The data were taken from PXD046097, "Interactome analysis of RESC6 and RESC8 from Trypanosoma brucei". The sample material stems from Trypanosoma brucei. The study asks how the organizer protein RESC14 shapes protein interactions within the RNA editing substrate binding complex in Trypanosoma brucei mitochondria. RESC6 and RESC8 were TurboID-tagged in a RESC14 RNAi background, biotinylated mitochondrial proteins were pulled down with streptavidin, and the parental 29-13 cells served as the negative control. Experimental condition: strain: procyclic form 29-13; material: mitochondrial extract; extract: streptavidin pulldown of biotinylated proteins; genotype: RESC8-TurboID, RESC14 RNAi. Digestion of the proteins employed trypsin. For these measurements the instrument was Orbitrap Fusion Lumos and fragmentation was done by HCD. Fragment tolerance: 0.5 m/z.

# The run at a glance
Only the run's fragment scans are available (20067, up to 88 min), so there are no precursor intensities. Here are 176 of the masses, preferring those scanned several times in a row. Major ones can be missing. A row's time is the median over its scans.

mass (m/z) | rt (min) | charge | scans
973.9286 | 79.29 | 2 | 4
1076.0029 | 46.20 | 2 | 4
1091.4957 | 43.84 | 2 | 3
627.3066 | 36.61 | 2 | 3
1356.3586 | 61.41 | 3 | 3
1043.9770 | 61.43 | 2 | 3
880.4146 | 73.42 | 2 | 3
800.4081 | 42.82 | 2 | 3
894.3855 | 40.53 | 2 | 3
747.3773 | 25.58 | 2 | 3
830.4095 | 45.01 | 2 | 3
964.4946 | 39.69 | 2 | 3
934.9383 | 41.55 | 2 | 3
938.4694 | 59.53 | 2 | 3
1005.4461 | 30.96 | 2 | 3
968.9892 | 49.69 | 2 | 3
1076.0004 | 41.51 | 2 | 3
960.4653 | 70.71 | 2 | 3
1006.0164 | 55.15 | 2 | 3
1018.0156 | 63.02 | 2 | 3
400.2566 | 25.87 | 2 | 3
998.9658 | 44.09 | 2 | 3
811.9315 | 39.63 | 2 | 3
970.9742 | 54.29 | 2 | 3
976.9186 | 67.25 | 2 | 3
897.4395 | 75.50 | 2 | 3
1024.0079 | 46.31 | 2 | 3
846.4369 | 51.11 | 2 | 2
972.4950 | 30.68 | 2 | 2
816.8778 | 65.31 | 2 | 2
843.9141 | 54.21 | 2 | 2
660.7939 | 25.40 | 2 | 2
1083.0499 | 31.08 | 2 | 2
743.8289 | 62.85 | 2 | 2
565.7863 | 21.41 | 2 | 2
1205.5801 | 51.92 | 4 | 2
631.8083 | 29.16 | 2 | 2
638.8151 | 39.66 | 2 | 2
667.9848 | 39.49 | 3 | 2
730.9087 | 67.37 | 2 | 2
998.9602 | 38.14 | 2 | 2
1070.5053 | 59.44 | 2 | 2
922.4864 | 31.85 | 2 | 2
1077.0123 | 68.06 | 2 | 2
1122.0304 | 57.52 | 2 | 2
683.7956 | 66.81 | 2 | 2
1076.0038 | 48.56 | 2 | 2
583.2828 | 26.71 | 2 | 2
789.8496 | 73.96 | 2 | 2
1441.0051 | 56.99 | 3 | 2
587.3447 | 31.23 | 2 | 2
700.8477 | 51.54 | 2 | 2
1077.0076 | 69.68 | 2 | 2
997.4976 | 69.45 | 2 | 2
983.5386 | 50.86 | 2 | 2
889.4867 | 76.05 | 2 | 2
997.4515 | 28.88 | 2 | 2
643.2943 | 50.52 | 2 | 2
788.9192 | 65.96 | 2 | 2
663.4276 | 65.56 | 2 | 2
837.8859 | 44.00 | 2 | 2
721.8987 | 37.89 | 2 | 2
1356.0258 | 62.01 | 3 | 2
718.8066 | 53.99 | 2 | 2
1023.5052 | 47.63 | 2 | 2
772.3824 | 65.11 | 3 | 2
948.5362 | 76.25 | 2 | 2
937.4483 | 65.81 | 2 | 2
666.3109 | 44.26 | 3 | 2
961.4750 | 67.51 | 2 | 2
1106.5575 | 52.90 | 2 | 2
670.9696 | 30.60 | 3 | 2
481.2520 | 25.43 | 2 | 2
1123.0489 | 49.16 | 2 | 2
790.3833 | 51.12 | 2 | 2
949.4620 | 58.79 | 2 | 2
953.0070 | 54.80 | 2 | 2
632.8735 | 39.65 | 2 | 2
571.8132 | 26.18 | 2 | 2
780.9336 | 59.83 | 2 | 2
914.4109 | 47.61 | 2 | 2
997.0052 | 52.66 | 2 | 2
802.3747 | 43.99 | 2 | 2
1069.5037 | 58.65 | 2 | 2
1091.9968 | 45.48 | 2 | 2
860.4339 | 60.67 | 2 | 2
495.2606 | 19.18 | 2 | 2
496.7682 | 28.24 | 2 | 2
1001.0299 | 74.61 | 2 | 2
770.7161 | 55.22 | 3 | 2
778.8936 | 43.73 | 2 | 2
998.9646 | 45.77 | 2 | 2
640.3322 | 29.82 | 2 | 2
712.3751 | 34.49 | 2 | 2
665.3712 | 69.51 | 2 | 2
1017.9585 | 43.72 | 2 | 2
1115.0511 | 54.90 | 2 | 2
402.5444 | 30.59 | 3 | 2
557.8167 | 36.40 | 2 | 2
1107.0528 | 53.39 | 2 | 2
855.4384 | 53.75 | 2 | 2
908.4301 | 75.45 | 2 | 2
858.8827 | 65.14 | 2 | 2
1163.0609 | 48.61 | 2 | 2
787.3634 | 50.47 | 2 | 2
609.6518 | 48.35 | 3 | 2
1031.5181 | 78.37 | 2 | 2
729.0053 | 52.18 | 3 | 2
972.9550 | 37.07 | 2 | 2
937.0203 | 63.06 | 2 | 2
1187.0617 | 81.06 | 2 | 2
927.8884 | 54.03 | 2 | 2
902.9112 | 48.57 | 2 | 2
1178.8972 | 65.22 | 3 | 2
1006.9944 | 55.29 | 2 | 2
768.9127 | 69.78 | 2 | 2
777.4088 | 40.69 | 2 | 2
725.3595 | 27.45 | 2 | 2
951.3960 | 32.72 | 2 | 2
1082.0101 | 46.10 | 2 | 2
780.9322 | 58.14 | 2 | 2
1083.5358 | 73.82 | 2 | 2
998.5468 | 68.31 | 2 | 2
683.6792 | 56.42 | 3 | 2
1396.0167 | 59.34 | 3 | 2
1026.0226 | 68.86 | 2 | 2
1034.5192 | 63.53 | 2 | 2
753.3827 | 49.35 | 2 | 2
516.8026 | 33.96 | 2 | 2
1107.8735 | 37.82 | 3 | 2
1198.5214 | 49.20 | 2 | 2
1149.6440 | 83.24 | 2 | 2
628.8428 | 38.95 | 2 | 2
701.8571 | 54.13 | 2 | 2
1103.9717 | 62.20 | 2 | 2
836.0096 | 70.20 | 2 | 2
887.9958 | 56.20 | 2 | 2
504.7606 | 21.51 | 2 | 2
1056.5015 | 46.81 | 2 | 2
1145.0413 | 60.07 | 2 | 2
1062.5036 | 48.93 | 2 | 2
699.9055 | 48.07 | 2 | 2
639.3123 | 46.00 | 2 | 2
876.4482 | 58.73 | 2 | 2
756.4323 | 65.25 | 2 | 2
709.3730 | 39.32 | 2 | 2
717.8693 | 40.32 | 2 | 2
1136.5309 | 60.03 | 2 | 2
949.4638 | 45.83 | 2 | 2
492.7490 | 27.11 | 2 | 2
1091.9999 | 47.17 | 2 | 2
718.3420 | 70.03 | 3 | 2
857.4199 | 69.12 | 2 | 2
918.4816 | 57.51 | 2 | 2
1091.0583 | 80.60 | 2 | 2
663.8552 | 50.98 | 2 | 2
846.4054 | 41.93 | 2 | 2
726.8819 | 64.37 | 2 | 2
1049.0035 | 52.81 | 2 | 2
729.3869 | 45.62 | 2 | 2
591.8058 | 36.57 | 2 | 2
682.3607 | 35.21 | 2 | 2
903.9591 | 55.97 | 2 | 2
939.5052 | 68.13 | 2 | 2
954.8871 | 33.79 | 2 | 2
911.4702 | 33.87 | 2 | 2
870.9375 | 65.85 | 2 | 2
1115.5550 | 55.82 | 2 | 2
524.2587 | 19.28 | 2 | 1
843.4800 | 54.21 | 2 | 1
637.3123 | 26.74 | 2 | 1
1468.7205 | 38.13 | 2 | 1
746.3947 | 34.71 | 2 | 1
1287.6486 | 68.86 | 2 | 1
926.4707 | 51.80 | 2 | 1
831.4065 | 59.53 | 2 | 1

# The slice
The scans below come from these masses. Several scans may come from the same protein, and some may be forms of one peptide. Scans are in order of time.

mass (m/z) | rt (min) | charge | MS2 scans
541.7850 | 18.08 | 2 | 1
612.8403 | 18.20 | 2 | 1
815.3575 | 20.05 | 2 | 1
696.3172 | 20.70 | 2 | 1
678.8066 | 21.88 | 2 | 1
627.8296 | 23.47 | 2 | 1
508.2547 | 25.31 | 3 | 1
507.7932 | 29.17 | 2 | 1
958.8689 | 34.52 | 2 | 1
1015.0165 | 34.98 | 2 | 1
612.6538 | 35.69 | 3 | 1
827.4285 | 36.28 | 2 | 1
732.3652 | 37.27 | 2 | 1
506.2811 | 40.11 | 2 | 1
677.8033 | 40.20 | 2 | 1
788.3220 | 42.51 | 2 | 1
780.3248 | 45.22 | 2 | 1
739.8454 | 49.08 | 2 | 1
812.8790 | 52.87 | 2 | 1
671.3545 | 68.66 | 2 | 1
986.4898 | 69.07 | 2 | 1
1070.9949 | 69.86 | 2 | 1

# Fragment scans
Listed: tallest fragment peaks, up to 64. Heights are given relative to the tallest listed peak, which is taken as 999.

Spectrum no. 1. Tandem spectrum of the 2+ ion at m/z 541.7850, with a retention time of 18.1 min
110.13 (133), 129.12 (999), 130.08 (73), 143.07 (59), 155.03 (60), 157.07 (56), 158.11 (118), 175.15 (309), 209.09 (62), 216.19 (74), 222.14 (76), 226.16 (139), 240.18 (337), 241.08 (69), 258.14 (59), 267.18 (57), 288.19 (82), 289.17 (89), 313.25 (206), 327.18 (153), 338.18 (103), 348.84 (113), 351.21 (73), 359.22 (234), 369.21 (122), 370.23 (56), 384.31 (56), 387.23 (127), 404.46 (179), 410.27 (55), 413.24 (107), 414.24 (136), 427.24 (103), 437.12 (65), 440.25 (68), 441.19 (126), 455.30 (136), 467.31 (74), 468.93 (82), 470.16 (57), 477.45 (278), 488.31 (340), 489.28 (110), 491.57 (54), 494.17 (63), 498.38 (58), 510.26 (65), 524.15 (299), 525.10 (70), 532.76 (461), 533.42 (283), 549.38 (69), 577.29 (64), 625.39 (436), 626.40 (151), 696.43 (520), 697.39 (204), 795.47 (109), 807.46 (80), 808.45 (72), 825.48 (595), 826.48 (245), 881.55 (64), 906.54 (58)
Peptide matches: {"EKEAHEALR": 0.99}
Source protein: Rib72 protein-like protein (Tb10.6k15.2920, Q38AJ5)
Peaks accounted for: 110.13 -> Imm-H | 157.07 -> y1-18 | 158.11 -> y1-17 | 175.15 -> y1 | 240.18 -> b2-18 | 258.14 -> b2 | 288.19 -> y2 | 313.25 -> y5(2+) | 348.84 -> y6(2+) | 359.22 -> a3 or y3 | 369.21 -> b3-18 | 387.23 -> b3 | 413.24 -> y7(2+) | 440.25 -> b4-18 | 441.19 -> b4-17 | 477.45 -> y8(2+) | 488.31 -> y4 | 489.28 -> y4 13C | 532.76 -> p-18(2+) | 577.29 -> b5-18 | 625.39 -> y5 | 626.40 -> y5 13C | 696.43 -> y6 | 697.39 -> y6 13C | 795.47 -> b7 | 807.46 -> y7-18 | 825.48 -> y7 | 826.48 -> y7 13C

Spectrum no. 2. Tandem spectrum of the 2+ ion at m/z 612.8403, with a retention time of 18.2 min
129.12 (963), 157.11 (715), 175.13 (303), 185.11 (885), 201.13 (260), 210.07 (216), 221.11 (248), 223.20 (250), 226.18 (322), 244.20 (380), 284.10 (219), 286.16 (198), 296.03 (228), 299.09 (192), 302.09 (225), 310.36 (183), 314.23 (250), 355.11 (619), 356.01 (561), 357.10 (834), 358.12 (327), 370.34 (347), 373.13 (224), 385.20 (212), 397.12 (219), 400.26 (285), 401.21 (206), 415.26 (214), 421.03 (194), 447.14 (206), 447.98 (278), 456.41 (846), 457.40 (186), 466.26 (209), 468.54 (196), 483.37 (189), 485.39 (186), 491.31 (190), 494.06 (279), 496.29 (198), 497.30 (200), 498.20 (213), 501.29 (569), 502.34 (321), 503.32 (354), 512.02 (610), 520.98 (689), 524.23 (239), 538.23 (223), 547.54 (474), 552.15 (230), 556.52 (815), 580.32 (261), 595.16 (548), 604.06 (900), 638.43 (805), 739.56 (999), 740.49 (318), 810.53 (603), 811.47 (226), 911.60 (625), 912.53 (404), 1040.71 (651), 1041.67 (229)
Peptide matches: {"LAETATHTRPK": 0.99}
Source protein: Uncharacterized protein (Tb11.02.4760, Q384X8)
Peaks accounted for: 129.12 -> y1-18 | 157.11 -> a2 | 185.11 -> b2 | 226.18 -> y2-18 | 244.20 -> y2 | 286.16 -> a3 | 296.03 -> b3-18 | 314.23 -> b3 | 370.34 -> y6(2+) | 400.26 -> y3 | 415.26 -> b4 | 456.41 -> y8(2+) | 483.37 -> y4-18 | 501.29 -> y4 | 520.98 -> y9(2+) | 556.52 -> y10(2+) | 604.06 -> p-18(2+) | 638.43 -> y5 | 739.56 -> y6 | 740.49 -> y6 13C | 810.53 -> y7 | 811.47 -> y7 13C | 911.60 -> y8 | 912.53 -> y8 13C | 1040.71 -> y9 | 1041.67 -> y9 13C

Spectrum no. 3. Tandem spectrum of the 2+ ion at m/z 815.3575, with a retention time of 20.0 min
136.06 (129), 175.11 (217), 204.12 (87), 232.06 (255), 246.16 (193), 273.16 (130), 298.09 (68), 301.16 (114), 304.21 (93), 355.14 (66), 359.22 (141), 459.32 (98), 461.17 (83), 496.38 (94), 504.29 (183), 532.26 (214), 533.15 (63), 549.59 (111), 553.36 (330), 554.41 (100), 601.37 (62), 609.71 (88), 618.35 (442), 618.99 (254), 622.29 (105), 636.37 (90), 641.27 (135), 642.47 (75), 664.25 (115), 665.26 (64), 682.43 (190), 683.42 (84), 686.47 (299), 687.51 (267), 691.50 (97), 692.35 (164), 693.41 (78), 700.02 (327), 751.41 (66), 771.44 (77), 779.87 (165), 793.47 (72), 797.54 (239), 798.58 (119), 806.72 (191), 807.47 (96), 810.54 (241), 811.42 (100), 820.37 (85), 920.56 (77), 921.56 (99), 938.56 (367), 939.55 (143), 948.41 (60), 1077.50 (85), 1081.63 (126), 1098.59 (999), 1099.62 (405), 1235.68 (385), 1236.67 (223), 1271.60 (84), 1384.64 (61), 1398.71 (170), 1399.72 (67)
Peptide matches: {"AC(+57.02)YHC(+57.02)QQEGHIAR": 0.99}
Source protein: Universal minicircle sequence binding protein (UMSBP), putative (Tb10.70.0800, Q38AZ9)
Peaks accounted for: 136.06 -> Imm-Y | 175.11 -> y1 | 204.12 -> a2 | 232.06 -> b2 | 246.16 -> y2 | 359.22 -> y3 | 496.38 -> y4 | 504.29 -> a4 | 532.26 -> b4 | 533.15 -> b4 13C | 553.36 -> y5 | 554.41 -> y5 13C | 618.35 -> y10(2+) | 636.37 -> b10(2+) | 664.25 -> a5 | 682.43 -> y6 | 683.42 -> y6 13C | 692.35 -> b5 | 693.41 -> b5 13C | 700.02 -> y11(2+) | 779.87 -> y12(2+) | 793.47 -> y7-17 | 806.72 -> p-18(2+) | 810.54 -> y7 | 811.42 -> y7 13C | 820.37 -> b6 | 920.56 -> y8-18 | 921.56 -> y8-17 | 938.56 -> y8 | 939.55 -> y8 13C | 948.41 -> b7 | 1077.50 -> b8 | 1081.63 -> y9-17 | 1098.59 -> y9 | 1099.62 -> y9 13C | 1235.68 -> y10 | 1236.67 -> y10 13C | 1271.60 -> b10 | 1384.64 -> b11 | 1398.71 -> y11 | 1399.72 -> y11 13C

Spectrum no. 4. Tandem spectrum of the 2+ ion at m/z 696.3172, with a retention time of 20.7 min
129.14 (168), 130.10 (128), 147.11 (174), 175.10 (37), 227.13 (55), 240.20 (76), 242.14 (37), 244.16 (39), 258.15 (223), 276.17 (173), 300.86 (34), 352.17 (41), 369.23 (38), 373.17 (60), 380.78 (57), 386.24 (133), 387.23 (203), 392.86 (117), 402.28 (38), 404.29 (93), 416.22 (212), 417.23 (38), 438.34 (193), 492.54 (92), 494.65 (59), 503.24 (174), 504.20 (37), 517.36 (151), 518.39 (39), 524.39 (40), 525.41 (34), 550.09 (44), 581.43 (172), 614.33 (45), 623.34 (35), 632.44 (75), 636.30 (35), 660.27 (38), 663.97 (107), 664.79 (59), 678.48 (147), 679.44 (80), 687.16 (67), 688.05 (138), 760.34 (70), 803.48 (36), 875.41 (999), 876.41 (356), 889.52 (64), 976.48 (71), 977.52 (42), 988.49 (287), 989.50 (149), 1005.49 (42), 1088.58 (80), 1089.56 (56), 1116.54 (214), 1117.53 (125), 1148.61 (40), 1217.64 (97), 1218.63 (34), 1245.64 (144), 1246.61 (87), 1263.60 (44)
Peptide matches: {"SRGDSPC(+57.02)DIQEK": 0.99}
Source protein: Uncharacterized protein (Tb10.26.0630, Q389K6)
Peaks accounted for: 129.14 -> y1-18 | 147.11 -> y1 | 227.13 -> b2-17 | 244.16 -> b2 | 258.15 -> y2-18 | 276.17 -> y2 | 386.24 -> y3-18 | 387.23 -> y3-17 | 404.29 -> y3 | 416.22 -> b4 | 417.23 -> b4 13C | 438.34 -> b8(2+) | 503.24 -> b5 | 504.20 -> b5 13C | 517.36 -> y4 | 518.39 -> y4 13C | 614.33 -> y5-18 | 623.34 -> b11(2+) | 632.44 -> y5 | 760.34 -> b7 | 875.41 -> b8 | 876.41 -> b8 13C | 889.52 -> y7 | 976.48 -> y8 | 977.52 -> y8 13C | 988.49 -> b9 | 989.50 -> b9 13C | 1088.58 -> a10 | 1116.54 -> b10 | 1117.53 -> b10 13C | 1148.61 -> y10 | 1245.64 -> b11 | 1246.61 -> b11 13C

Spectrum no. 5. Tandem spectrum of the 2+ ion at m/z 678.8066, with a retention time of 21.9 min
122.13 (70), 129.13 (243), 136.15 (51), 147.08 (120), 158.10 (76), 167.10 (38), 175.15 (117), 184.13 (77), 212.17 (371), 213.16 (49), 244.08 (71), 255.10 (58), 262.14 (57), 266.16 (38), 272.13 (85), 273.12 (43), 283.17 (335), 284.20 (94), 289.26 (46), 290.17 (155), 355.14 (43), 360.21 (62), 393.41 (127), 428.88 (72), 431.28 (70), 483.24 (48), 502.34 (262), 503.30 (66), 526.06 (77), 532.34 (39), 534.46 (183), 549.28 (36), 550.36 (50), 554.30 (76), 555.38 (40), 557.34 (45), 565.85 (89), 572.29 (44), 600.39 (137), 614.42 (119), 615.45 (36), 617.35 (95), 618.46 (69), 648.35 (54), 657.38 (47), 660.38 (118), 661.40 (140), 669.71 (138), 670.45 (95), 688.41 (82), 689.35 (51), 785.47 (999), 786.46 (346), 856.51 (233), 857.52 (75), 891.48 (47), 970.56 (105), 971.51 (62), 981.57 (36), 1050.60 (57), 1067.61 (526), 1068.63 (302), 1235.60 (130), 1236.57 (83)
Peptide matches: {"EC(+57.02)PNAPADAAAGGR": 0.99}
Source protein: Universal minicircle sequence binding protein (UMSBP), putative (Tb10.70.0800, Q38AZ9)
Peaks accounted for: 158.10 -> y1-17 | 175.15 -> y1 | 262.14 -> a2 | 272.13 -> b2-18 | 289.26 -> y3 | 290.17 -> b2 | 360.21 -> y4 | 393.41 -> y9(2+) | 428.88 -> y10(2+) | 431.28 -> y5 | 483.24 -> b4-18 | 502.34 -> y6 | 503.30 -> y6 13C | 534.46 -> y12(2+) | 554.30 -> b5-18 | 572.29 -> b5 | 600.39 -> y7-17 | 614.42 -> y13(2+) | 617.35 -> y7 | 669.71 -> p-18(2+) | 688.41 -> y8 | 785.47 -> y9 | 786.46 -> y9 13C | 856.51 -> y10 | 857.52 -> y10 13C | 970.56 -> y11 | 971.51 -> y11 13C | 1067.61 -> y12 | 1068.63 -> y12 13C

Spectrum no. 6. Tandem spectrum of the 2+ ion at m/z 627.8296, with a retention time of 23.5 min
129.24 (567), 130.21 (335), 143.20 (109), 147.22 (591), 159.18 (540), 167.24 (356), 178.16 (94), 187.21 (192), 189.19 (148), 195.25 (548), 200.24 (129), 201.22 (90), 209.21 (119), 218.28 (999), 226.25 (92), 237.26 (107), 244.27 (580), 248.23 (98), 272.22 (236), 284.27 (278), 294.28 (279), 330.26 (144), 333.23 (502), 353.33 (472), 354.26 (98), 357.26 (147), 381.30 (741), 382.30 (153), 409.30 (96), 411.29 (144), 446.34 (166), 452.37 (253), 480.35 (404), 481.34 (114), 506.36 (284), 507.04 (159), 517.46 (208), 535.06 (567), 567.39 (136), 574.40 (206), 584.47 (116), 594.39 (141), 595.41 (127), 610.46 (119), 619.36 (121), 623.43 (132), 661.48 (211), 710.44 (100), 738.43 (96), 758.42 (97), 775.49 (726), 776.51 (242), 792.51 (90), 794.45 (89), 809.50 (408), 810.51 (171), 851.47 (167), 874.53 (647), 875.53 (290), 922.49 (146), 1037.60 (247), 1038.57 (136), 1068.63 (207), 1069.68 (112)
Peptide matches: {"SVGHVNSGAIDAK": 0.99}
Source protein: Phospholipase B-like (Tb05.1P6.730, Q57ZQ0)
Peaks accounted for: 129.24 -> y1-18 | 147.22 -> y1 | 159.18 -> a2 | 187.21 -> b2 | 200.24 -> y2-18 | 218.28 -> y2 | 226.25 -> b3-18 | 244.27 -> b3 | 333.23 -> y3 | 353.33 -> a4 | 381.30 -> b4 | 382.30 -> b4 13C | 446.34 -> y4 | 452.37 -> a5 | 480.35 -> b5 | 481.34 -> b5 13C | 506.36 -> y10(2+) | 517.46 -> y5 | 535.06 -> y11(2+) | 574.40 -> y6 | 584.47 -> y12(2+) | 594.39 -> b6 | 661.48 -> y7 | 710.44 -> a8 | 738.43 -> b8 | 758.42 -> y8-17 | 775.49 -> y8 | 776.51 -> y8 13C | 792.51 -> b9-17 | 809.50 -> b9 | 810.51 -> b9 13C | 874.53 -> y9 | 875.53 -> y9 13C | 922.49 -> b10 | 1037.60 -> b11 | 1038.57 -> b11 13C | 1068.63 -> y11 | 1069.68 -> y11 13C

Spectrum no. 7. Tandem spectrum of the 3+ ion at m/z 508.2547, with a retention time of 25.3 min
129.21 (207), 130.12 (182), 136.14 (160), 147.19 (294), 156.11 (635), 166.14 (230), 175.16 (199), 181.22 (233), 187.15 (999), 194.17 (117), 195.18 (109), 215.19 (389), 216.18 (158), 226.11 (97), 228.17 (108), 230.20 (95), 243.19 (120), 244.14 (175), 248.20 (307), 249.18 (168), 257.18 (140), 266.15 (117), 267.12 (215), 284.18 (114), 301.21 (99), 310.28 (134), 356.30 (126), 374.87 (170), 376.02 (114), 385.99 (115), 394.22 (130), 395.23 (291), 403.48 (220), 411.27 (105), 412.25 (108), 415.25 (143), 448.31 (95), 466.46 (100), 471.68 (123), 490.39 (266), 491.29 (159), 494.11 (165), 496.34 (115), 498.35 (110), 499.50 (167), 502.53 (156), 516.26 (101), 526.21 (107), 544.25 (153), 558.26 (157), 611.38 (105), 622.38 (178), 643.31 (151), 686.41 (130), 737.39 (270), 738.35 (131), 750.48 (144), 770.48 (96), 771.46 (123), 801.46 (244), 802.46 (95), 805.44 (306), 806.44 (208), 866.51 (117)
Peptide matches: {"IENYHVQQVQQH": 0.90}
Source protein: Sperm-associated antigen 6 (TB927.1.2670, Q4GYV5)
Peaks accounted for: 136.14 -> Imm-Y | 156.11 -> y1 | 215.19 -> a2 | 243.19 -> b2 | 266.15 -> y2-18 | 267.12 -> y2-17 | 284.18 -> y2 | 394.22 -> y3-18 | 412.25 -> y3 | 866.51 -> y7

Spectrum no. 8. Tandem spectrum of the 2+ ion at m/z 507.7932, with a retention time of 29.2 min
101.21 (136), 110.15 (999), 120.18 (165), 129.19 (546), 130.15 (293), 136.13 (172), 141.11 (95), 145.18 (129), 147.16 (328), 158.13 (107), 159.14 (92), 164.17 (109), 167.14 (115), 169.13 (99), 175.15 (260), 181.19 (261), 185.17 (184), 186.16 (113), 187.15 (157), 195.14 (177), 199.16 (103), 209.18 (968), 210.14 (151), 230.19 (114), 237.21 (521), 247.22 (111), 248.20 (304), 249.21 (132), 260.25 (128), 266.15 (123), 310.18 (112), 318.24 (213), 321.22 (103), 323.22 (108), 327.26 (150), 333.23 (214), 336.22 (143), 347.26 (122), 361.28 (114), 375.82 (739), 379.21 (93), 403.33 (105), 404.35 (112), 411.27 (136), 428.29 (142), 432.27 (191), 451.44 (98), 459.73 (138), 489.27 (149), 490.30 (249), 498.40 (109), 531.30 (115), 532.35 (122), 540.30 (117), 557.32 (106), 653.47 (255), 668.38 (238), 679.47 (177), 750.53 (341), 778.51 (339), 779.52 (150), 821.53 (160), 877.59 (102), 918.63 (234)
Peptide matches: {"HVVFGQVTK": 0.99}
Source protein: Peptidyl-prolyl cis-trans isomerase (27H14.160, Q585R7)
Peaks accounted for: 120.18 -> Imm-F | 129.19 -> y1-18 | 147.16 -> y1 | 209.18 -> a2 | 230.19 -> y2-18 | 237.21 -> b2 | 248.20 -> y2 | 318.24 -> b3-18 | 336.22 -> b3 | 347.26 -> y3 | 532.35 -> y5 | 540.30 -> b5 | 668.38 -> b6 | 679.47 -> y6 | 778.51 -> y7 | 779.52 -> y7 13C | 877.59 -> y8

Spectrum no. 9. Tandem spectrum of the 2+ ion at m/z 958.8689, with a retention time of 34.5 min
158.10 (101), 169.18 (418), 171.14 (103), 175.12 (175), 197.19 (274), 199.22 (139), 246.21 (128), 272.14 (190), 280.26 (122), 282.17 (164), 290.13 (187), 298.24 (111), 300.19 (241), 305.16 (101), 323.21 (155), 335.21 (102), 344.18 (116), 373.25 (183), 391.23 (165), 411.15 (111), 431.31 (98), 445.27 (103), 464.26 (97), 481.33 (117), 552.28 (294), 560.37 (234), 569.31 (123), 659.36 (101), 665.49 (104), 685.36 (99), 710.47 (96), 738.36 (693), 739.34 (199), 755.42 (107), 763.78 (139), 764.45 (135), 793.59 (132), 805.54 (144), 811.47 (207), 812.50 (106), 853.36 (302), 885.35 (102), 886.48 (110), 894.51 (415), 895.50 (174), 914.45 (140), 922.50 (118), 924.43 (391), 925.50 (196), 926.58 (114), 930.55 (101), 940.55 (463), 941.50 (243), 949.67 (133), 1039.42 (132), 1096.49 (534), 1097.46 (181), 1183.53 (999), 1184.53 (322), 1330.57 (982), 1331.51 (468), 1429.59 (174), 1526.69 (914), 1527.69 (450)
Peptide matches: {"EC(+57.02)TPVFSGDADGEGC(+57.02)C(+57.02)R": 0.99}
Source protein: Uncharacterized protein (Tb10.26.0630, Q389K6)
Peaks accounted for: 158.10 -> y1-17 | 175.12 -> y1 | 272.14 -> b2-18 | 290.13 -> b2 | 335.21 -> y2 | 373.25 -> b3-18 | 391.23 -> b3 | 552.28 -> y4 | 569.31 -> b5-18 | 738.36 -> y6 | 739.34 -> y6 13C | 805.54 -> y15-18(2+) | 853.36 -> y7 | 894.51 -> y16(2+) | 924.43 -> y8 | 925.50 -> y8 13C | 1039.42 -> y9 | 1096.49 -> y10 | 1097.46 -> y10 13C | 1183.53 -> y11 | 1184.53 -> y11 13C | 1330.57 -> y12 | 1331.51 -> y12 13C | 1429.59 -> y13 | 1526.69 -> y14 | 1527.69 -> y14 13C

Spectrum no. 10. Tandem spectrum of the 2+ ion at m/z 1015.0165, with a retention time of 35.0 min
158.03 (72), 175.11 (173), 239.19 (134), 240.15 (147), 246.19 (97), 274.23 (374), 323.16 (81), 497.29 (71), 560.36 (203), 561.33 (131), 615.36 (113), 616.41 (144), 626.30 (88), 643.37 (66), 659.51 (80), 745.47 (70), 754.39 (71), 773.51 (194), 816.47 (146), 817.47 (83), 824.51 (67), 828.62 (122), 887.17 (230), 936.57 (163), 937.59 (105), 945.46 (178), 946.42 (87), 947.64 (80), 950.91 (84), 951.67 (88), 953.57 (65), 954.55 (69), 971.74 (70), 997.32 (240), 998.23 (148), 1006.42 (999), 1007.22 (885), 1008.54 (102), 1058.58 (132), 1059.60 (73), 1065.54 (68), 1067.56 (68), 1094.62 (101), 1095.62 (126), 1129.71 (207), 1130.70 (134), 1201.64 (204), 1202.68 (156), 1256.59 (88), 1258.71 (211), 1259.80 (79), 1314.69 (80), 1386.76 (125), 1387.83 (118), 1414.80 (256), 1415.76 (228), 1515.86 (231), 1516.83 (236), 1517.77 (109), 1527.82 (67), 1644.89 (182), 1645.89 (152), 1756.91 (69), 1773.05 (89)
Peptide matches: {"QKKEEQEALEAEAELQR": 0.99}
Source protein: Uncharacterized protein (Tb10.26.0630, Q389K6)
Peaks accounted for: 158.03 -> y1-17 | 175.11 -> y1 | 239.19 -> b2-18 | 240.15 -> b2-17 | 497.29 -> b4-17 | 615.36 -> a5 | 616.41 -> y5 | 626.30 -> b5-17 | 643.37 -> b5 | 745.47 -> y6 | 754.39 -> b6-17 | 816.47 -> y7 | 817.47 -> y7 13C | 887.17 -> y15(2+) | 945.46 -> y8 | 946.42 -> y8 13C | 950.91 -> y16(2+) | 953.57 -> b8-18 | 954.55 -> b8-17 | 971.74 -> b8 | 1006.42 -> p-18(2+) | 1058.58 -> y9 | 1059.60 -> y9 13C | 1067.56 -> b9-17 | 1129.71 -> y10 | 1130.70 -> y10 13C | 1258.71 -> y11 | 1259.80 -> y11 13C | 1386.76 -> y12 | 1387.83 -> y12 13C | 1515.86 -> y13 | 1516.83 -> y13 13C | 1644.89 -> y14 | 1645.89 -> y14 13C | 1773.05 -> y15

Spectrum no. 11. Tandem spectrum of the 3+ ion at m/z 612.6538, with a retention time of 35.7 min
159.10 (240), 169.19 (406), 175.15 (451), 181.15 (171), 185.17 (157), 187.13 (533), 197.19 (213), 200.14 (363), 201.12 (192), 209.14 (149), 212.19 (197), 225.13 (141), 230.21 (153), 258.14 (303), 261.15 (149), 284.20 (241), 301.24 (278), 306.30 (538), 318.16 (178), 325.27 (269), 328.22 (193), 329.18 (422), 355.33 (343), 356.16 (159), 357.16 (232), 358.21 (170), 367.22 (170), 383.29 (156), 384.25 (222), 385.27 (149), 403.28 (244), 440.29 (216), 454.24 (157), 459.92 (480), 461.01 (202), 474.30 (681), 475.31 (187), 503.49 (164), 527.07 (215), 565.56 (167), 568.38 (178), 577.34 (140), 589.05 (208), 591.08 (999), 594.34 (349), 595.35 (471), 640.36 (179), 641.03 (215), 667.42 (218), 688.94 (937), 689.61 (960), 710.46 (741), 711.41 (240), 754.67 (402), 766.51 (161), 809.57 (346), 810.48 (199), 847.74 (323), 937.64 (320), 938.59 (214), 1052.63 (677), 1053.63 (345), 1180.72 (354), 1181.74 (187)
Peptide matches: {"AAGEMPVKDQVVHAVER": 0.99}
Source protein: Uncharacterized protein (Tb10.26.0630, Q389K6)
Peaks accounted for: 175.15 -> y1 | 200.14 -> b3 | 301.24 -> a4 | 306.30 -> y5(2+) | 329.18 -> b4 | 403.28 -> y3 | 459.92 -> y12(3+) | 474.30 -> y4 | 475.31 -> y4 13C | 503.49 -> y13(3+) | 527.07 -> y9(2+) | 565.56 -> y15(3+) | 589.05 -> y16(3+) | 591.08 -> y10(2+) | 640.36 -> y11(2+) | 688.94 -> y12(2+) | 710.46 -> y6 | 711.41 -> y6 13C | 754.67 -> y13(2+) | 809.57 -> y7 | 810.48 -> y7 13C | 847.74 -> y15(2+) | 937.64 -> y8 | 938.59 -> y8 13C | 1052.63 -> y9 | 1053.63 -> y9 13C | 1180.72 -> y10 | 1181.74 -> y10 13C

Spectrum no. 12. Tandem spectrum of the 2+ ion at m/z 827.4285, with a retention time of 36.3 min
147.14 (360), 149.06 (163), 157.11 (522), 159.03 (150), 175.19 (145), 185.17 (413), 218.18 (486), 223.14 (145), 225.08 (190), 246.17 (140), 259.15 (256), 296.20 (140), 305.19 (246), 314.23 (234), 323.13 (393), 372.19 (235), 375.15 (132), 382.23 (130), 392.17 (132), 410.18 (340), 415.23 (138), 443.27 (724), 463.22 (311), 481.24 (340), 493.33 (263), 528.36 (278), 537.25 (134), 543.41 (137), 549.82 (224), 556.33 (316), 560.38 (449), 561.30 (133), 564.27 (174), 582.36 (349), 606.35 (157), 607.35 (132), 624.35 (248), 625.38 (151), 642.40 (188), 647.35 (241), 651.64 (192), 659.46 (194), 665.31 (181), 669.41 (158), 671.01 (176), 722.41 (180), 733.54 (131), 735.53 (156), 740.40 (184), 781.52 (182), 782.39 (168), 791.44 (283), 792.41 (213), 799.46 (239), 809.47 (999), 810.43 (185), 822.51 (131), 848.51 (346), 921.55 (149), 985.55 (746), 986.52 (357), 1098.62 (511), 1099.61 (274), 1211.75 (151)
Peptide matches: {"ALEEIIHDQNSSVAK": 0.99}
Source protein: Uncharacterized protein (Tb10.6k15.0400, Q389Y7)
Peaks accounted for: 147.14 -> y1 | 157.11 -> a2 | 185.17 -> b2 | 218.18 -> y2 | 296.20 -> b3-18 | 314.23 -> b3 | 415.23 -> a4 | 443.27 -> b4 | 493.33 -> y9(2+) | 528.36 -> a5 | 549.82 -> y10(2+) | 556.33 -> b5 | 582.36 -> b10(2+) | 606.35 -> y11(2+) | 669.41 -> b6 | 671.01 -> y12(2+) | 733.54 -> y7 | 735.53 -> y13(2+) | 848.51 -> y8 | 921.55 -> b8 | 985.55 -> y9 | 986.52 -> y9 13C | 1098.62 -> y10 | 1099.61 -> y10 13C | 1211.75 -> y11

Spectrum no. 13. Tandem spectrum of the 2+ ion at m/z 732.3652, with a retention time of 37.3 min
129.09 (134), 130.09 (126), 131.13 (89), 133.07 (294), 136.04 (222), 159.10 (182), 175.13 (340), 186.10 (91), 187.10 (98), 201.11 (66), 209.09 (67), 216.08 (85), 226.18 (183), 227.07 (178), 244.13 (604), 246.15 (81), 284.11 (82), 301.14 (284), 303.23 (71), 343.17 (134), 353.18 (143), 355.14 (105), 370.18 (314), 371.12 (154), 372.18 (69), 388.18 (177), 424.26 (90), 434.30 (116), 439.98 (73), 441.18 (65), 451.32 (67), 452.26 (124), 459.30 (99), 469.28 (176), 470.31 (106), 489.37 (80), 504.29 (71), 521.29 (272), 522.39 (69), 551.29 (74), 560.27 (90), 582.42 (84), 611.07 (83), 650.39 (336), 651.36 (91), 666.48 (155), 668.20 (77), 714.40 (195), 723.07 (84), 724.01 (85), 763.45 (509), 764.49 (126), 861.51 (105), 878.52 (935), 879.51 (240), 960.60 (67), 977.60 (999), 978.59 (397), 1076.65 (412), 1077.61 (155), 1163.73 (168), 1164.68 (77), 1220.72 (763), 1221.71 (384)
Peptide matches: {"DQGSVVDIESMKR": 0.99}
Source protein: Phospholipase B-like (Tb05.1P6.730, Q57ZQ0)
Peaks accounted for: 175.13 -> y1 | 216.08 -> a2 | 226.18 -> b2-18 | 244.13 -> b2 | 284.11 -> b3-17 | 301.14 -> b3 | 303.23 -> y2 | 370.18 -> b4-18 | 388.18 -> b4 | 434.30 -> y3 | 439.98 -> y7(2+) | 459.30 -> a5 | 469.28 -> b5-18 | 489.37 -> y8(2+) | 504.29 -> y4-17 | 521.29 -> y4 | 522.39 -> y4 13C | 582.42 -> y10(2+) | 611.07 -> y11(2+) | 650.39 -> y5 | 651.36 -> y5 13C | 763.45 -> y6 | 764.49 -> y6 13C | 878.52 -> y7 | 879.51 -> y7 13C | 960.60 -> y8-17 | 977.60 -> y8 | 978.59 -> y8 13C | 1076.65 -> y9 | 1077.61 -> y9 13C | 1163.73 -> y10 | 1164.68 -> y10 13C | 1220.72 -> y11 | 1221.71 -> y11 13C

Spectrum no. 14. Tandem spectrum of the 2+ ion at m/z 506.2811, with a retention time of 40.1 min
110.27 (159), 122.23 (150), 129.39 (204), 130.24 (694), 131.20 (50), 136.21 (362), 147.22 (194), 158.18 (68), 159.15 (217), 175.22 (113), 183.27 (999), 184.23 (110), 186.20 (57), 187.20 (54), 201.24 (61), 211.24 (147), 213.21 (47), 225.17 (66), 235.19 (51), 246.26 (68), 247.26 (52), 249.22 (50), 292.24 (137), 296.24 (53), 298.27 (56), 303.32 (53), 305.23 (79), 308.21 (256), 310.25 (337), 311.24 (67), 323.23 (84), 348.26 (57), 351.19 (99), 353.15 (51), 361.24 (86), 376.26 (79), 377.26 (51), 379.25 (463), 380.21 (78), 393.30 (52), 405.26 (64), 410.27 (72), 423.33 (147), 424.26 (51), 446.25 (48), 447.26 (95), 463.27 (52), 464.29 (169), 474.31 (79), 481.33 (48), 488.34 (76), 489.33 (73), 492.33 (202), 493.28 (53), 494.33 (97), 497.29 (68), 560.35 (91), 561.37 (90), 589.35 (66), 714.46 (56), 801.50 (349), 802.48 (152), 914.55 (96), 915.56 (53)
Peptide matches: {"PISGYALYK": 0.99}
Source protein: Uncharacterized protein (Tb10.26.0630, Q389K6)
Peaks accounted for: 136.21 -> Imm-Y | 147.22 -> y1 | 183.27 -> a2 | 211.24 -> b2 | 292.24 -> y2-18 | 298.27 -> b3 | 310.25 -> y2 | 405.26 -> y3-18 | 423.33 -> y3 | 424.26 -> y3 13C | 494.33 -> y4 | 589.35 -> b6 | 714.46 -> y6 | 801.50 -> y7 | 802.48 -> y7 13C | 914.55 -> y8 | 915.56 -> y8 13C

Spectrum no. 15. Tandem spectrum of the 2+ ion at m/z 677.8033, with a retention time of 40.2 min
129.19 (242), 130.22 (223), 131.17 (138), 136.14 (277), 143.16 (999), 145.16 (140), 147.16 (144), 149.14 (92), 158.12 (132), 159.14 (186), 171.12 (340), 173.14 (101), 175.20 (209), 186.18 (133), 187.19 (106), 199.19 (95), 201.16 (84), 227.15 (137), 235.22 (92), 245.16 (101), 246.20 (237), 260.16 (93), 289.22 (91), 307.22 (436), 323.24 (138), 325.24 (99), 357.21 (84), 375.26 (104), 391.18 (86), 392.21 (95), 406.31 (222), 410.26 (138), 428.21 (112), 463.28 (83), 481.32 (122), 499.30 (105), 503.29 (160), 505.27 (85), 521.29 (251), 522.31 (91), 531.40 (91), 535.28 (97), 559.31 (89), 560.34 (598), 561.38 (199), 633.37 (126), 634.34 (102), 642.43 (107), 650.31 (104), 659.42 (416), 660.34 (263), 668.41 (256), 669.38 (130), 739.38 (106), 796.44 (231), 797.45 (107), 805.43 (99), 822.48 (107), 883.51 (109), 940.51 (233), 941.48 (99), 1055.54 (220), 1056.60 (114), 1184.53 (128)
Peptide matches: {"GIEDGSGAFDVC(+57.02)K": 0.99}
Source protein: Uncharacterized protein (Tb10.70.1450, Q38B49)
Peaks accounted for: 129.19 -> y1-18 | 143.16 -> a2 | 147.16 -> y1 | 171.12 -> b2 | 289.22 -> y2-18 | 307.22 -> y2 | 406.31 -> y3 | 503.29 -> y4-18 | 521.29 -> y4 | 522.31 -> y4 13C | 559.31 -> b6 | 668.41 -> y5 | 739.38 -> y6 | 796.44 -> y7 | 797.45 -> y7 13C | 883.51 -> y8 | 940.51 -> y9 | 941.48 -> y9 13C | 1055.54 -> y10 | 1056.60 -> y10 13C | 1184.53 -> y11

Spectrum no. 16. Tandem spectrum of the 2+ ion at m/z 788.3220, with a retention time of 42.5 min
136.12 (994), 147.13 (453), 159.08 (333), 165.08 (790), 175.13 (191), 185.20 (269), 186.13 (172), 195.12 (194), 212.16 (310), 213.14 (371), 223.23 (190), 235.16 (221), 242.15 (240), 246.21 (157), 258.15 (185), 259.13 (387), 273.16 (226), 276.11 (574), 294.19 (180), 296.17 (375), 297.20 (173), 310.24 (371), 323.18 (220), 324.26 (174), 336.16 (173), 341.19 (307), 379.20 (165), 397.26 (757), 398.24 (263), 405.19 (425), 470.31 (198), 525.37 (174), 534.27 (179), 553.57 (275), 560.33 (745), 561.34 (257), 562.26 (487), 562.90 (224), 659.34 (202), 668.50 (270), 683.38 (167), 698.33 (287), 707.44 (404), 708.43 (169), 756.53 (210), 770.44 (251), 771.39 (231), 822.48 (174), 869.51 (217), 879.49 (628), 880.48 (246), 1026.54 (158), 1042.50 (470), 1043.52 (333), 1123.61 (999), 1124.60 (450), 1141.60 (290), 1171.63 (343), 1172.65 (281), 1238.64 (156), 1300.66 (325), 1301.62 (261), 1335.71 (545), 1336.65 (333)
Peptide matches: {"M(+15.99)QEEYGDFYSYK": 0.99}
Source protein: Phospholipase B-like (Tb05.1P6.730, Q57ZQ0)
Peaks accounted for: 136.12 -> Imm-Y | 147.13 -> y1 | 258.15 -> b2-18 | 259.13 -> b2-17 | 276.11 -> b2 | 310.24 -> y2 | 379.20 -> y3-18 | 397.26 -> y3 | 398.24 -> y3 13C | 405.19 -> b3 | 534.27 -> b4 | 560.33 -> y4 | 561.34 -> y4 13C | 707.44 -> y5 | 708.43 -> y5 13C | 822.48 -> y6 | 879.49 -> y7 | 880.48 -> y7 13C | 1042.50 -> y8 | 1043.52 -> y8 13C | 1171.63 -> y9 | 1172.65 -> y9 13C | 1300.66 -> y10 | 1301.62 -> y10 13C

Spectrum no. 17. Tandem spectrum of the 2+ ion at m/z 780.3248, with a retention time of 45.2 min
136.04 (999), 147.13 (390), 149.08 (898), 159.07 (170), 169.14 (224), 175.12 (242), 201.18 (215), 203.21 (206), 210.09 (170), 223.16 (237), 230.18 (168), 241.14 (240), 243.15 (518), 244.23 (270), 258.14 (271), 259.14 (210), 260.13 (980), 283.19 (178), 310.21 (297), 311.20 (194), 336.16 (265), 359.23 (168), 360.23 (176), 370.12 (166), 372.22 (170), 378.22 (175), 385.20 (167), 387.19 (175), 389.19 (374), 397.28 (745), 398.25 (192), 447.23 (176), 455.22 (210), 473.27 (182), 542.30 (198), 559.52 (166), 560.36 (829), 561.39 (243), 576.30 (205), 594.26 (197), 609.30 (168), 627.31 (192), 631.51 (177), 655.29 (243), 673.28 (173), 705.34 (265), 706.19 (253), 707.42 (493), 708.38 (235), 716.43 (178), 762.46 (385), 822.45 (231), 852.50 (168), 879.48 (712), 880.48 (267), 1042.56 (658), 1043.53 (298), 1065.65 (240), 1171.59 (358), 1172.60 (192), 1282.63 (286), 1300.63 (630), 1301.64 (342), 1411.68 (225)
Relative to scan 16, the neutral mass is about 15.99 Da lighter. Recurring here: scan 16's y3, y4, y5, y6, y7, y8, y9 and y10. Shifted by that mass: that scan's b2 to 260.13, b3 to 389.19.
Peptide matches: {"MQEEYGDFYSYK": 0.99}
Source protein: Phospholipase B-like (Tb05.1P6.730, Q57ZQ0)
Peaks accounted for: 136.04 -> Imm-Y | 147.13 -> y1 | 243.15 -> b2-17 | 260.13 -> b2 | 310.21 -> y2 | 372.22 -> b3-17 | 389.19 -> b3 | 397.28 -> y3 | 398.25 -> y3 13C | 542.30 -> y4-18 | 560.36 -> y4 | 561.39 -> y4 13C | 707.42 -> y5 | 708.38 -> y5 13C | 822.45 -> y6 | 879.48 -> y7 | 880.48 -> y7 13C | 1042.56 -> y8 | 1043.53 -> y8 13C | 1171.59 -> y9 | 1172.60 -> y9 13C | 1282.63 -> y10-18 | 1300.63 -> y10 | 1301.64 -> y10 13C | 1411.68 -> y11-17

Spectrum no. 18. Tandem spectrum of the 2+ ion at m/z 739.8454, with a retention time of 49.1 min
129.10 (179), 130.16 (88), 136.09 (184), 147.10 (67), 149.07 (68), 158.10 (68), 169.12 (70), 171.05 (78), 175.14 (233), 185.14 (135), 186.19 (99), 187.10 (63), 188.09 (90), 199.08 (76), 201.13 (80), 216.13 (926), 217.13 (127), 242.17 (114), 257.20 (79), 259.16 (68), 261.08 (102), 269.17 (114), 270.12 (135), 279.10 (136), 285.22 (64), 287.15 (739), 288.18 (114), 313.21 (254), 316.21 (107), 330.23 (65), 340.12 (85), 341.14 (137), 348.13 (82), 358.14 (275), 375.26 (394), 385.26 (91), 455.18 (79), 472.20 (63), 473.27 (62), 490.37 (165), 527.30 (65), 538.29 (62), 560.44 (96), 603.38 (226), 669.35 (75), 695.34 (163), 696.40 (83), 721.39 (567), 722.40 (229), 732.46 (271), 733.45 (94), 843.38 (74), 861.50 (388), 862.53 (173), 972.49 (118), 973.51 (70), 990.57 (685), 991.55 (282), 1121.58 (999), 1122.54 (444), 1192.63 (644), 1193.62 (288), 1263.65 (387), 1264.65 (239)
Peptide matches: {"TNAAMEEELDSLR": 0.99}
Source protein: Antigenic protein, putative (Tb04.29M18.750, Q583I6)
Peaks accounted for: 158.10 -> y1-17 | 175.14 -> y1 | 188.09 -> a2 | 199.08 -> b2-17 | 216.13 -> b2 | 259.16 -> a3 | 269.17 -> b3-18 | 270.12 -> b3-17 | 287.15 -> b3 | 330.23 -> a4 | 340.12 -> b4-18 | 341.14 -> b4-17 | 358.14 -> b4 | 375.26 -> y3 | 472.20 -> b5-17 | 490.37 -> y4 | 603.38 -> y5 | 732.46 -> y6 | 733.45 -> y6 13C | 843.38 -> y7-18 | 861.50 -> y7 | 862.53 -> y7 13C | 972.49 -> b9-17 or y8-18 | 990.57 -> y8 | 991.55 -> y8 13C | 1121.58 -> y9 | 1122.54 -> y9 13C | 1192.63 -> y10 | 1193.62 -> y10 13C | 1263.65 -> y11 | 1264.65 -> y11 13C

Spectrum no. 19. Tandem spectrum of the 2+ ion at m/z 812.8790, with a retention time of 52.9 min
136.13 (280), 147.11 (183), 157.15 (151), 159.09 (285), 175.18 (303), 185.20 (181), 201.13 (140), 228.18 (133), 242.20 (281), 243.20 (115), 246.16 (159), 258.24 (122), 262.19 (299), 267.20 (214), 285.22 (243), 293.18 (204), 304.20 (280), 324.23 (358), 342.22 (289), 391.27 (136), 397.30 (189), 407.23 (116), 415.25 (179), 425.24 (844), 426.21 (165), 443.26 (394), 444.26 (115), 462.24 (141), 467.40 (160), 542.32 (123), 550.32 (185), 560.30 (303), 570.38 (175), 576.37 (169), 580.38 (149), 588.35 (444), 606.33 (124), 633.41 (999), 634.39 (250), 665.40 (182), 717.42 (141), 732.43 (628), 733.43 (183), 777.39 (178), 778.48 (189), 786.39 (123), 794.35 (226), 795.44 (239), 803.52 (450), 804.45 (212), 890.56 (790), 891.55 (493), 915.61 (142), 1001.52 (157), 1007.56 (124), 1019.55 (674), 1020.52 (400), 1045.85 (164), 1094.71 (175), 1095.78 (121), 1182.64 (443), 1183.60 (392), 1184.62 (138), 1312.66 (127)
Peptide matches: {"LAGAEYELIDMDER": 0.99}
Source protein: Rib72 protein-like protein (Tb10.6k15.2920, Q38AJ5)
Peaks accounted for: 136.13 -> Imm-Y | 157.15 -> a2 or y1-18 | 175.18 -> y1 | 185.20 -> b2 | 242.20 -> b3 | 285.22 -> a4 | 304.20 -> y2 | 550.32 -> y4 | 665.40 -> y5 | 778.48 -> y6 | 803.52 -> p-18(2+) | 1020.52 -> y8 | 1183.60 -> y9 | 1184.62 -> y9 13C | 1312.66 -> y10

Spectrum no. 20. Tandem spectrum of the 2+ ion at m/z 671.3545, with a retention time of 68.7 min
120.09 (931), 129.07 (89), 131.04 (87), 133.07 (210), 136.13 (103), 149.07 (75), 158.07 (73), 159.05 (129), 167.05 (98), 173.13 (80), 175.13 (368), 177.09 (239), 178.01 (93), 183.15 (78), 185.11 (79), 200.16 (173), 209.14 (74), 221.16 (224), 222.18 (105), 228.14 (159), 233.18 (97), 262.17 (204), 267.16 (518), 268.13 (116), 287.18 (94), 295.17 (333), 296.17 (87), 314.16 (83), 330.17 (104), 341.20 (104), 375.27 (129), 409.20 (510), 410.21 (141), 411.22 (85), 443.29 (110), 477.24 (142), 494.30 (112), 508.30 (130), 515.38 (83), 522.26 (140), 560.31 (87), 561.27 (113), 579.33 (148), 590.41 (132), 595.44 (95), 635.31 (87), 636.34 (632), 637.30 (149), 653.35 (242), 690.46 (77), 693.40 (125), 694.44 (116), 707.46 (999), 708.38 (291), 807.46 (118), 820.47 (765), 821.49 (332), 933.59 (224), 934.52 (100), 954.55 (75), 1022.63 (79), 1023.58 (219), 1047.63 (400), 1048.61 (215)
Peptide matches: {"FFNLLAGAGFER": 0.99}
Source protein: Uncharacterized protein (Tb04.2L9.1000, Q581S0)
Peaks accounted for: 158.07 -> y1-17 | 175.13 -> y1 | 267.16 -> a2 | 287.18 -> y2-17 | 295.17 -> b2 | 409.20 -> b3 | 410.21 -> b3 13C | 494.30 -> a4 | 508.30 -> y4 | 522.26 -> b4 | 561.27 -> y5-18 | 579.33 -> y5 | 635.31 -> b5 | 636.34 -> y6 | 637.30 -> y6 13C | 690.46 -> y7-17 | 707.46 -> y7 | 708.38 -> y7 13C | 820.47 -> y8 | 821.49 -> y8 13C | 933.59 -> y9 | 934.52 -> y9 13C | 1047.63 -> y10 | 1048.61 -> y10 13C

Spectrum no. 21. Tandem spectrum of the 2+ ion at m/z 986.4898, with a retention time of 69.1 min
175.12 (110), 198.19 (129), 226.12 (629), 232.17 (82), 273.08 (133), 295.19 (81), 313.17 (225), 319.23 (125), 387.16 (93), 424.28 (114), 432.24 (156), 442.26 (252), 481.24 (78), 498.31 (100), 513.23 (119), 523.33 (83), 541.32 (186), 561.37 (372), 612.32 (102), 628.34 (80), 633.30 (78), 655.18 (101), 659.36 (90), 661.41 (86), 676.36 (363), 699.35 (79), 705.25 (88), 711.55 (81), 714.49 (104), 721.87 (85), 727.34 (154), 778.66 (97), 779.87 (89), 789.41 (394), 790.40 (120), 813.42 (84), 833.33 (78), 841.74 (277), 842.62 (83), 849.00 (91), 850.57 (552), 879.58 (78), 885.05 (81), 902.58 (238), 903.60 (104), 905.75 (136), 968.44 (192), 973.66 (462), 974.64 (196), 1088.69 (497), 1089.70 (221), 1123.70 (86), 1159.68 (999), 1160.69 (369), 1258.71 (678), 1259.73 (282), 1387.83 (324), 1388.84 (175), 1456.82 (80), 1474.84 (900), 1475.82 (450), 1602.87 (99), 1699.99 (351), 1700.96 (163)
Peptide matches: {"SGQPQSEVADALIDELSGR": 0.99}
Source protein: Chaperone protein DNAJ, putative (Tb07.29K4.690, Q57VR4)
Peaks accounted for: 175.12 -> y1 | 232.17 -> y2 | 273.08 -> b3 | 319.23 -> y3 | 432.24 -> y4 | 481.24 -> b5-17 | 498.31 -> b5 | 561.37 -> y5 | 659.36 -> y6-17 | 676.36 -> y6 | 714.49 -> b7 | 789.41 -> y7 | 790.40 -> y7 13C | 813.42 -> b8 | 841.74 -> y16-18(2+) | 850.57 -> y16(2+) | 902.58 -> y8 | 903.60 -> y8 13C | 905.75 -> y17-18(2+) | 973.66 -> y9 | 974.64 -> y9 13C | 1088.69 -> y10 | 1089.70 -> y10 13C | 1159.68 -> y11 | 1160.69 -> y11 13C | 1258.71 -> y12 | 1259.73 -> y12 13C | 1387.83 -> y13 | 1388.84 -> y13 13C | 1456.82 -> y14-18 | 1474.84 -> y14 | 1475.82 -> y14 13C | 1602.87 -> y15 | 1699.99 -> y16 | 1700.96 -> y16 13C

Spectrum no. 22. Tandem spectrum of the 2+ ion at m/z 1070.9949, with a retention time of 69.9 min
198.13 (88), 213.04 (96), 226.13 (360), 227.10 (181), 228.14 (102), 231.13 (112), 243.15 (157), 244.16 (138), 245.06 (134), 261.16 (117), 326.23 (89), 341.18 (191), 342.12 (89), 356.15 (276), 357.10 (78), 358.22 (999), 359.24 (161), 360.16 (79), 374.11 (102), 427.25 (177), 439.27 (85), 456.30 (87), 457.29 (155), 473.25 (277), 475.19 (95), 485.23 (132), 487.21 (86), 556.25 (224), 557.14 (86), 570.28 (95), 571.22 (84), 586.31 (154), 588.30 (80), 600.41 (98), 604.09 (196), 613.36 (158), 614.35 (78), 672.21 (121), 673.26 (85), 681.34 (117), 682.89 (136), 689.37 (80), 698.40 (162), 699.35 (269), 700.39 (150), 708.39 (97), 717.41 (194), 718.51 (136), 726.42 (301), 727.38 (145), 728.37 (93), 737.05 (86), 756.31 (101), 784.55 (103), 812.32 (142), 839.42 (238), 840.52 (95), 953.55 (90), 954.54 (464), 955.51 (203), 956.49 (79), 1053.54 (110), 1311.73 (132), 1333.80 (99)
Peptide matches: {"TEEDELLPEEAEGLIDPQN": 0.99}
Source protein: Phospholipase B-like (Tb05.1P6.730, Q57ZQ0)
Peaks accounted for: 213.04 -> b2-18 | 231.13 -> b2 | 243.15 -> y2-18 | 261.16 -> y2 | 341.18 -> y3-17 | 358.22 -> y3 | 359.24 -> y3 13C | 360.16 -> b3 | 473.25 -> y4 | 475.19 -> b4 | 586.31 -> y5 | 604.09 -> b5 | 681.34 -> y6-18 | 689.37 -> a6 | 699.35 -> b6-18 or y6 | 717.41 -> b6 | 756.31 -> y7 | 812.32 -> b7-18 | 1311.73 -> y12

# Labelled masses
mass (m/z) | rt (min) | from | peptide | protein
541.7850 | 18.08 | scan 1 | EKEAHEALR | Rib72 protein-like protein (Q38AJ5)
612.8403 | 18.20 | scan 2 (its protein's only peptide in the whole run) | LAETATHTRPK | Uncharacterized protein (Q384X8) (rests on one peptide)
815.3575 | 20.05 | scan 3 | AC(+57.02)YHC(+57.02)QQEGHIAR | Universal minicircle sequence binding protein (UMSBP), putative (Q38AZ9)
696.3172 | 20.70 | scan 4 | SRGDSPC(+57.02)DIQEK | Uncharacterized protein (Q389K6)
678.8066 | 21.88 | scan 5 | EC(+57.02)PNAPADAAAGGR | Universal minicircle sequence binding protein (UMSBP), putative (Q38AZ9)
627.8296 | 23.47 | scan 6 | SVGHVNSGAIDAK | Tb05.1P6.730
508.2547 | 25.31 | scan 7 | IENYHVQQVQQH | Sperm-associated antigen 6 (Q4GYV5)
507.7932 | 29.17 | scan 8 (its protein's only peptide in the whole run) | HVVFGQVTK | 27H14.160 (rests on one peptide)
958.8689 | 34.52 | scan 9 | EC(+57.02)TPVFSGDADGEGC(+57.02)C(+57.02)R | Uncharacterized protein (Q389K6)
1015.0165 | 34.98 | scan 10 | QKKEEQEALEAEAELQR | Uncharacterized protein (Q389K6)
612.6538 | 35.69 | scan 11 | AAGEMPVKDQVVHAVER | Uncharacterized protein (Q389K6)
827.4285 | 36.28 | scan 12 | ALEEIIHDQNSSVAK | Uncharacterized protein (Q389Y7)
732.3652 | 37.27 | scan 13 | DQGSVVDIESMKR | Tb05.1P6.730
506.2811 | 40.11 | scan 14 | PISGYALYK | Uncharacterized protein (Q389K6)
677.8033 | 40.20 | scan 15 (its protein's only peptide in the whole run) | GIEDGSGAFDVC(+57.02)K | Uncharacterized protein (Q38B49) (rests on one peptide)
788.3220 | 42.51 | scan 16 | M(+15.99)QEEYGDFYSYK | Tb05.1P6.730
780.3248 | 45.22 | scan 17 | MQEEYGDFYSYK | Tb05.1P6.730
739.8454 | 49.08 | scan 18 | TNAAMEEELDSLR | Tb04.29M18.750
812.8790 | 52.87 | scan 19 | LAGAEYELIDMDER | Rib72 protein-like protein (Q38AJ5)
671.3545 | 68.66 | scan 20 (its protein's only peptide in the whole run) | FFNLLAGAGFER | Uncharacterized protein (Q581S0) (rests on one peptide)
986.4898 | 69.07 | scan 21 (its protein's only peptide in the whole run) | SGQPQSEVADALIDELSGR | Tb07.29K4.690 (rests on one peptide)
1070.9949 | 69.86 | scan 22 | TEEDELLPEEAEGLIDPQN | Tb05.1P6.730

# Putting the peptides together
- Scans 1 and 19: 2 peptides of Rib72 protein-like protein (Tb10.6k15.2920, Q38AJ5). These scans cover residues 487-500 and 633-641 of its 724 residues.
- Scans 3 and 5: 2 peptides of Universal minicircle sequence binding protein (UMSBP), putative (Tb10.70.0800, Q38AZ9). These scans cover residues 96-122 of its 140 residues.
- Scans 4, 9, 10, 11 and 14: 5 peptides of Uncharacterized protein (Tb10.26.0630, Q389K6). These scans cover residues 913-929, 943-976, 1084-1095 and 1345-1353 of its 1386 residues.
- Scans 6, 13, 16, 17 and 22: 4 peptides of Phospholipase B-like (Tb05.1P6.730, Q57ZQ0). These scans cover residues 432-443, 454-466, 531-543 and 641-659 of its 659 residues.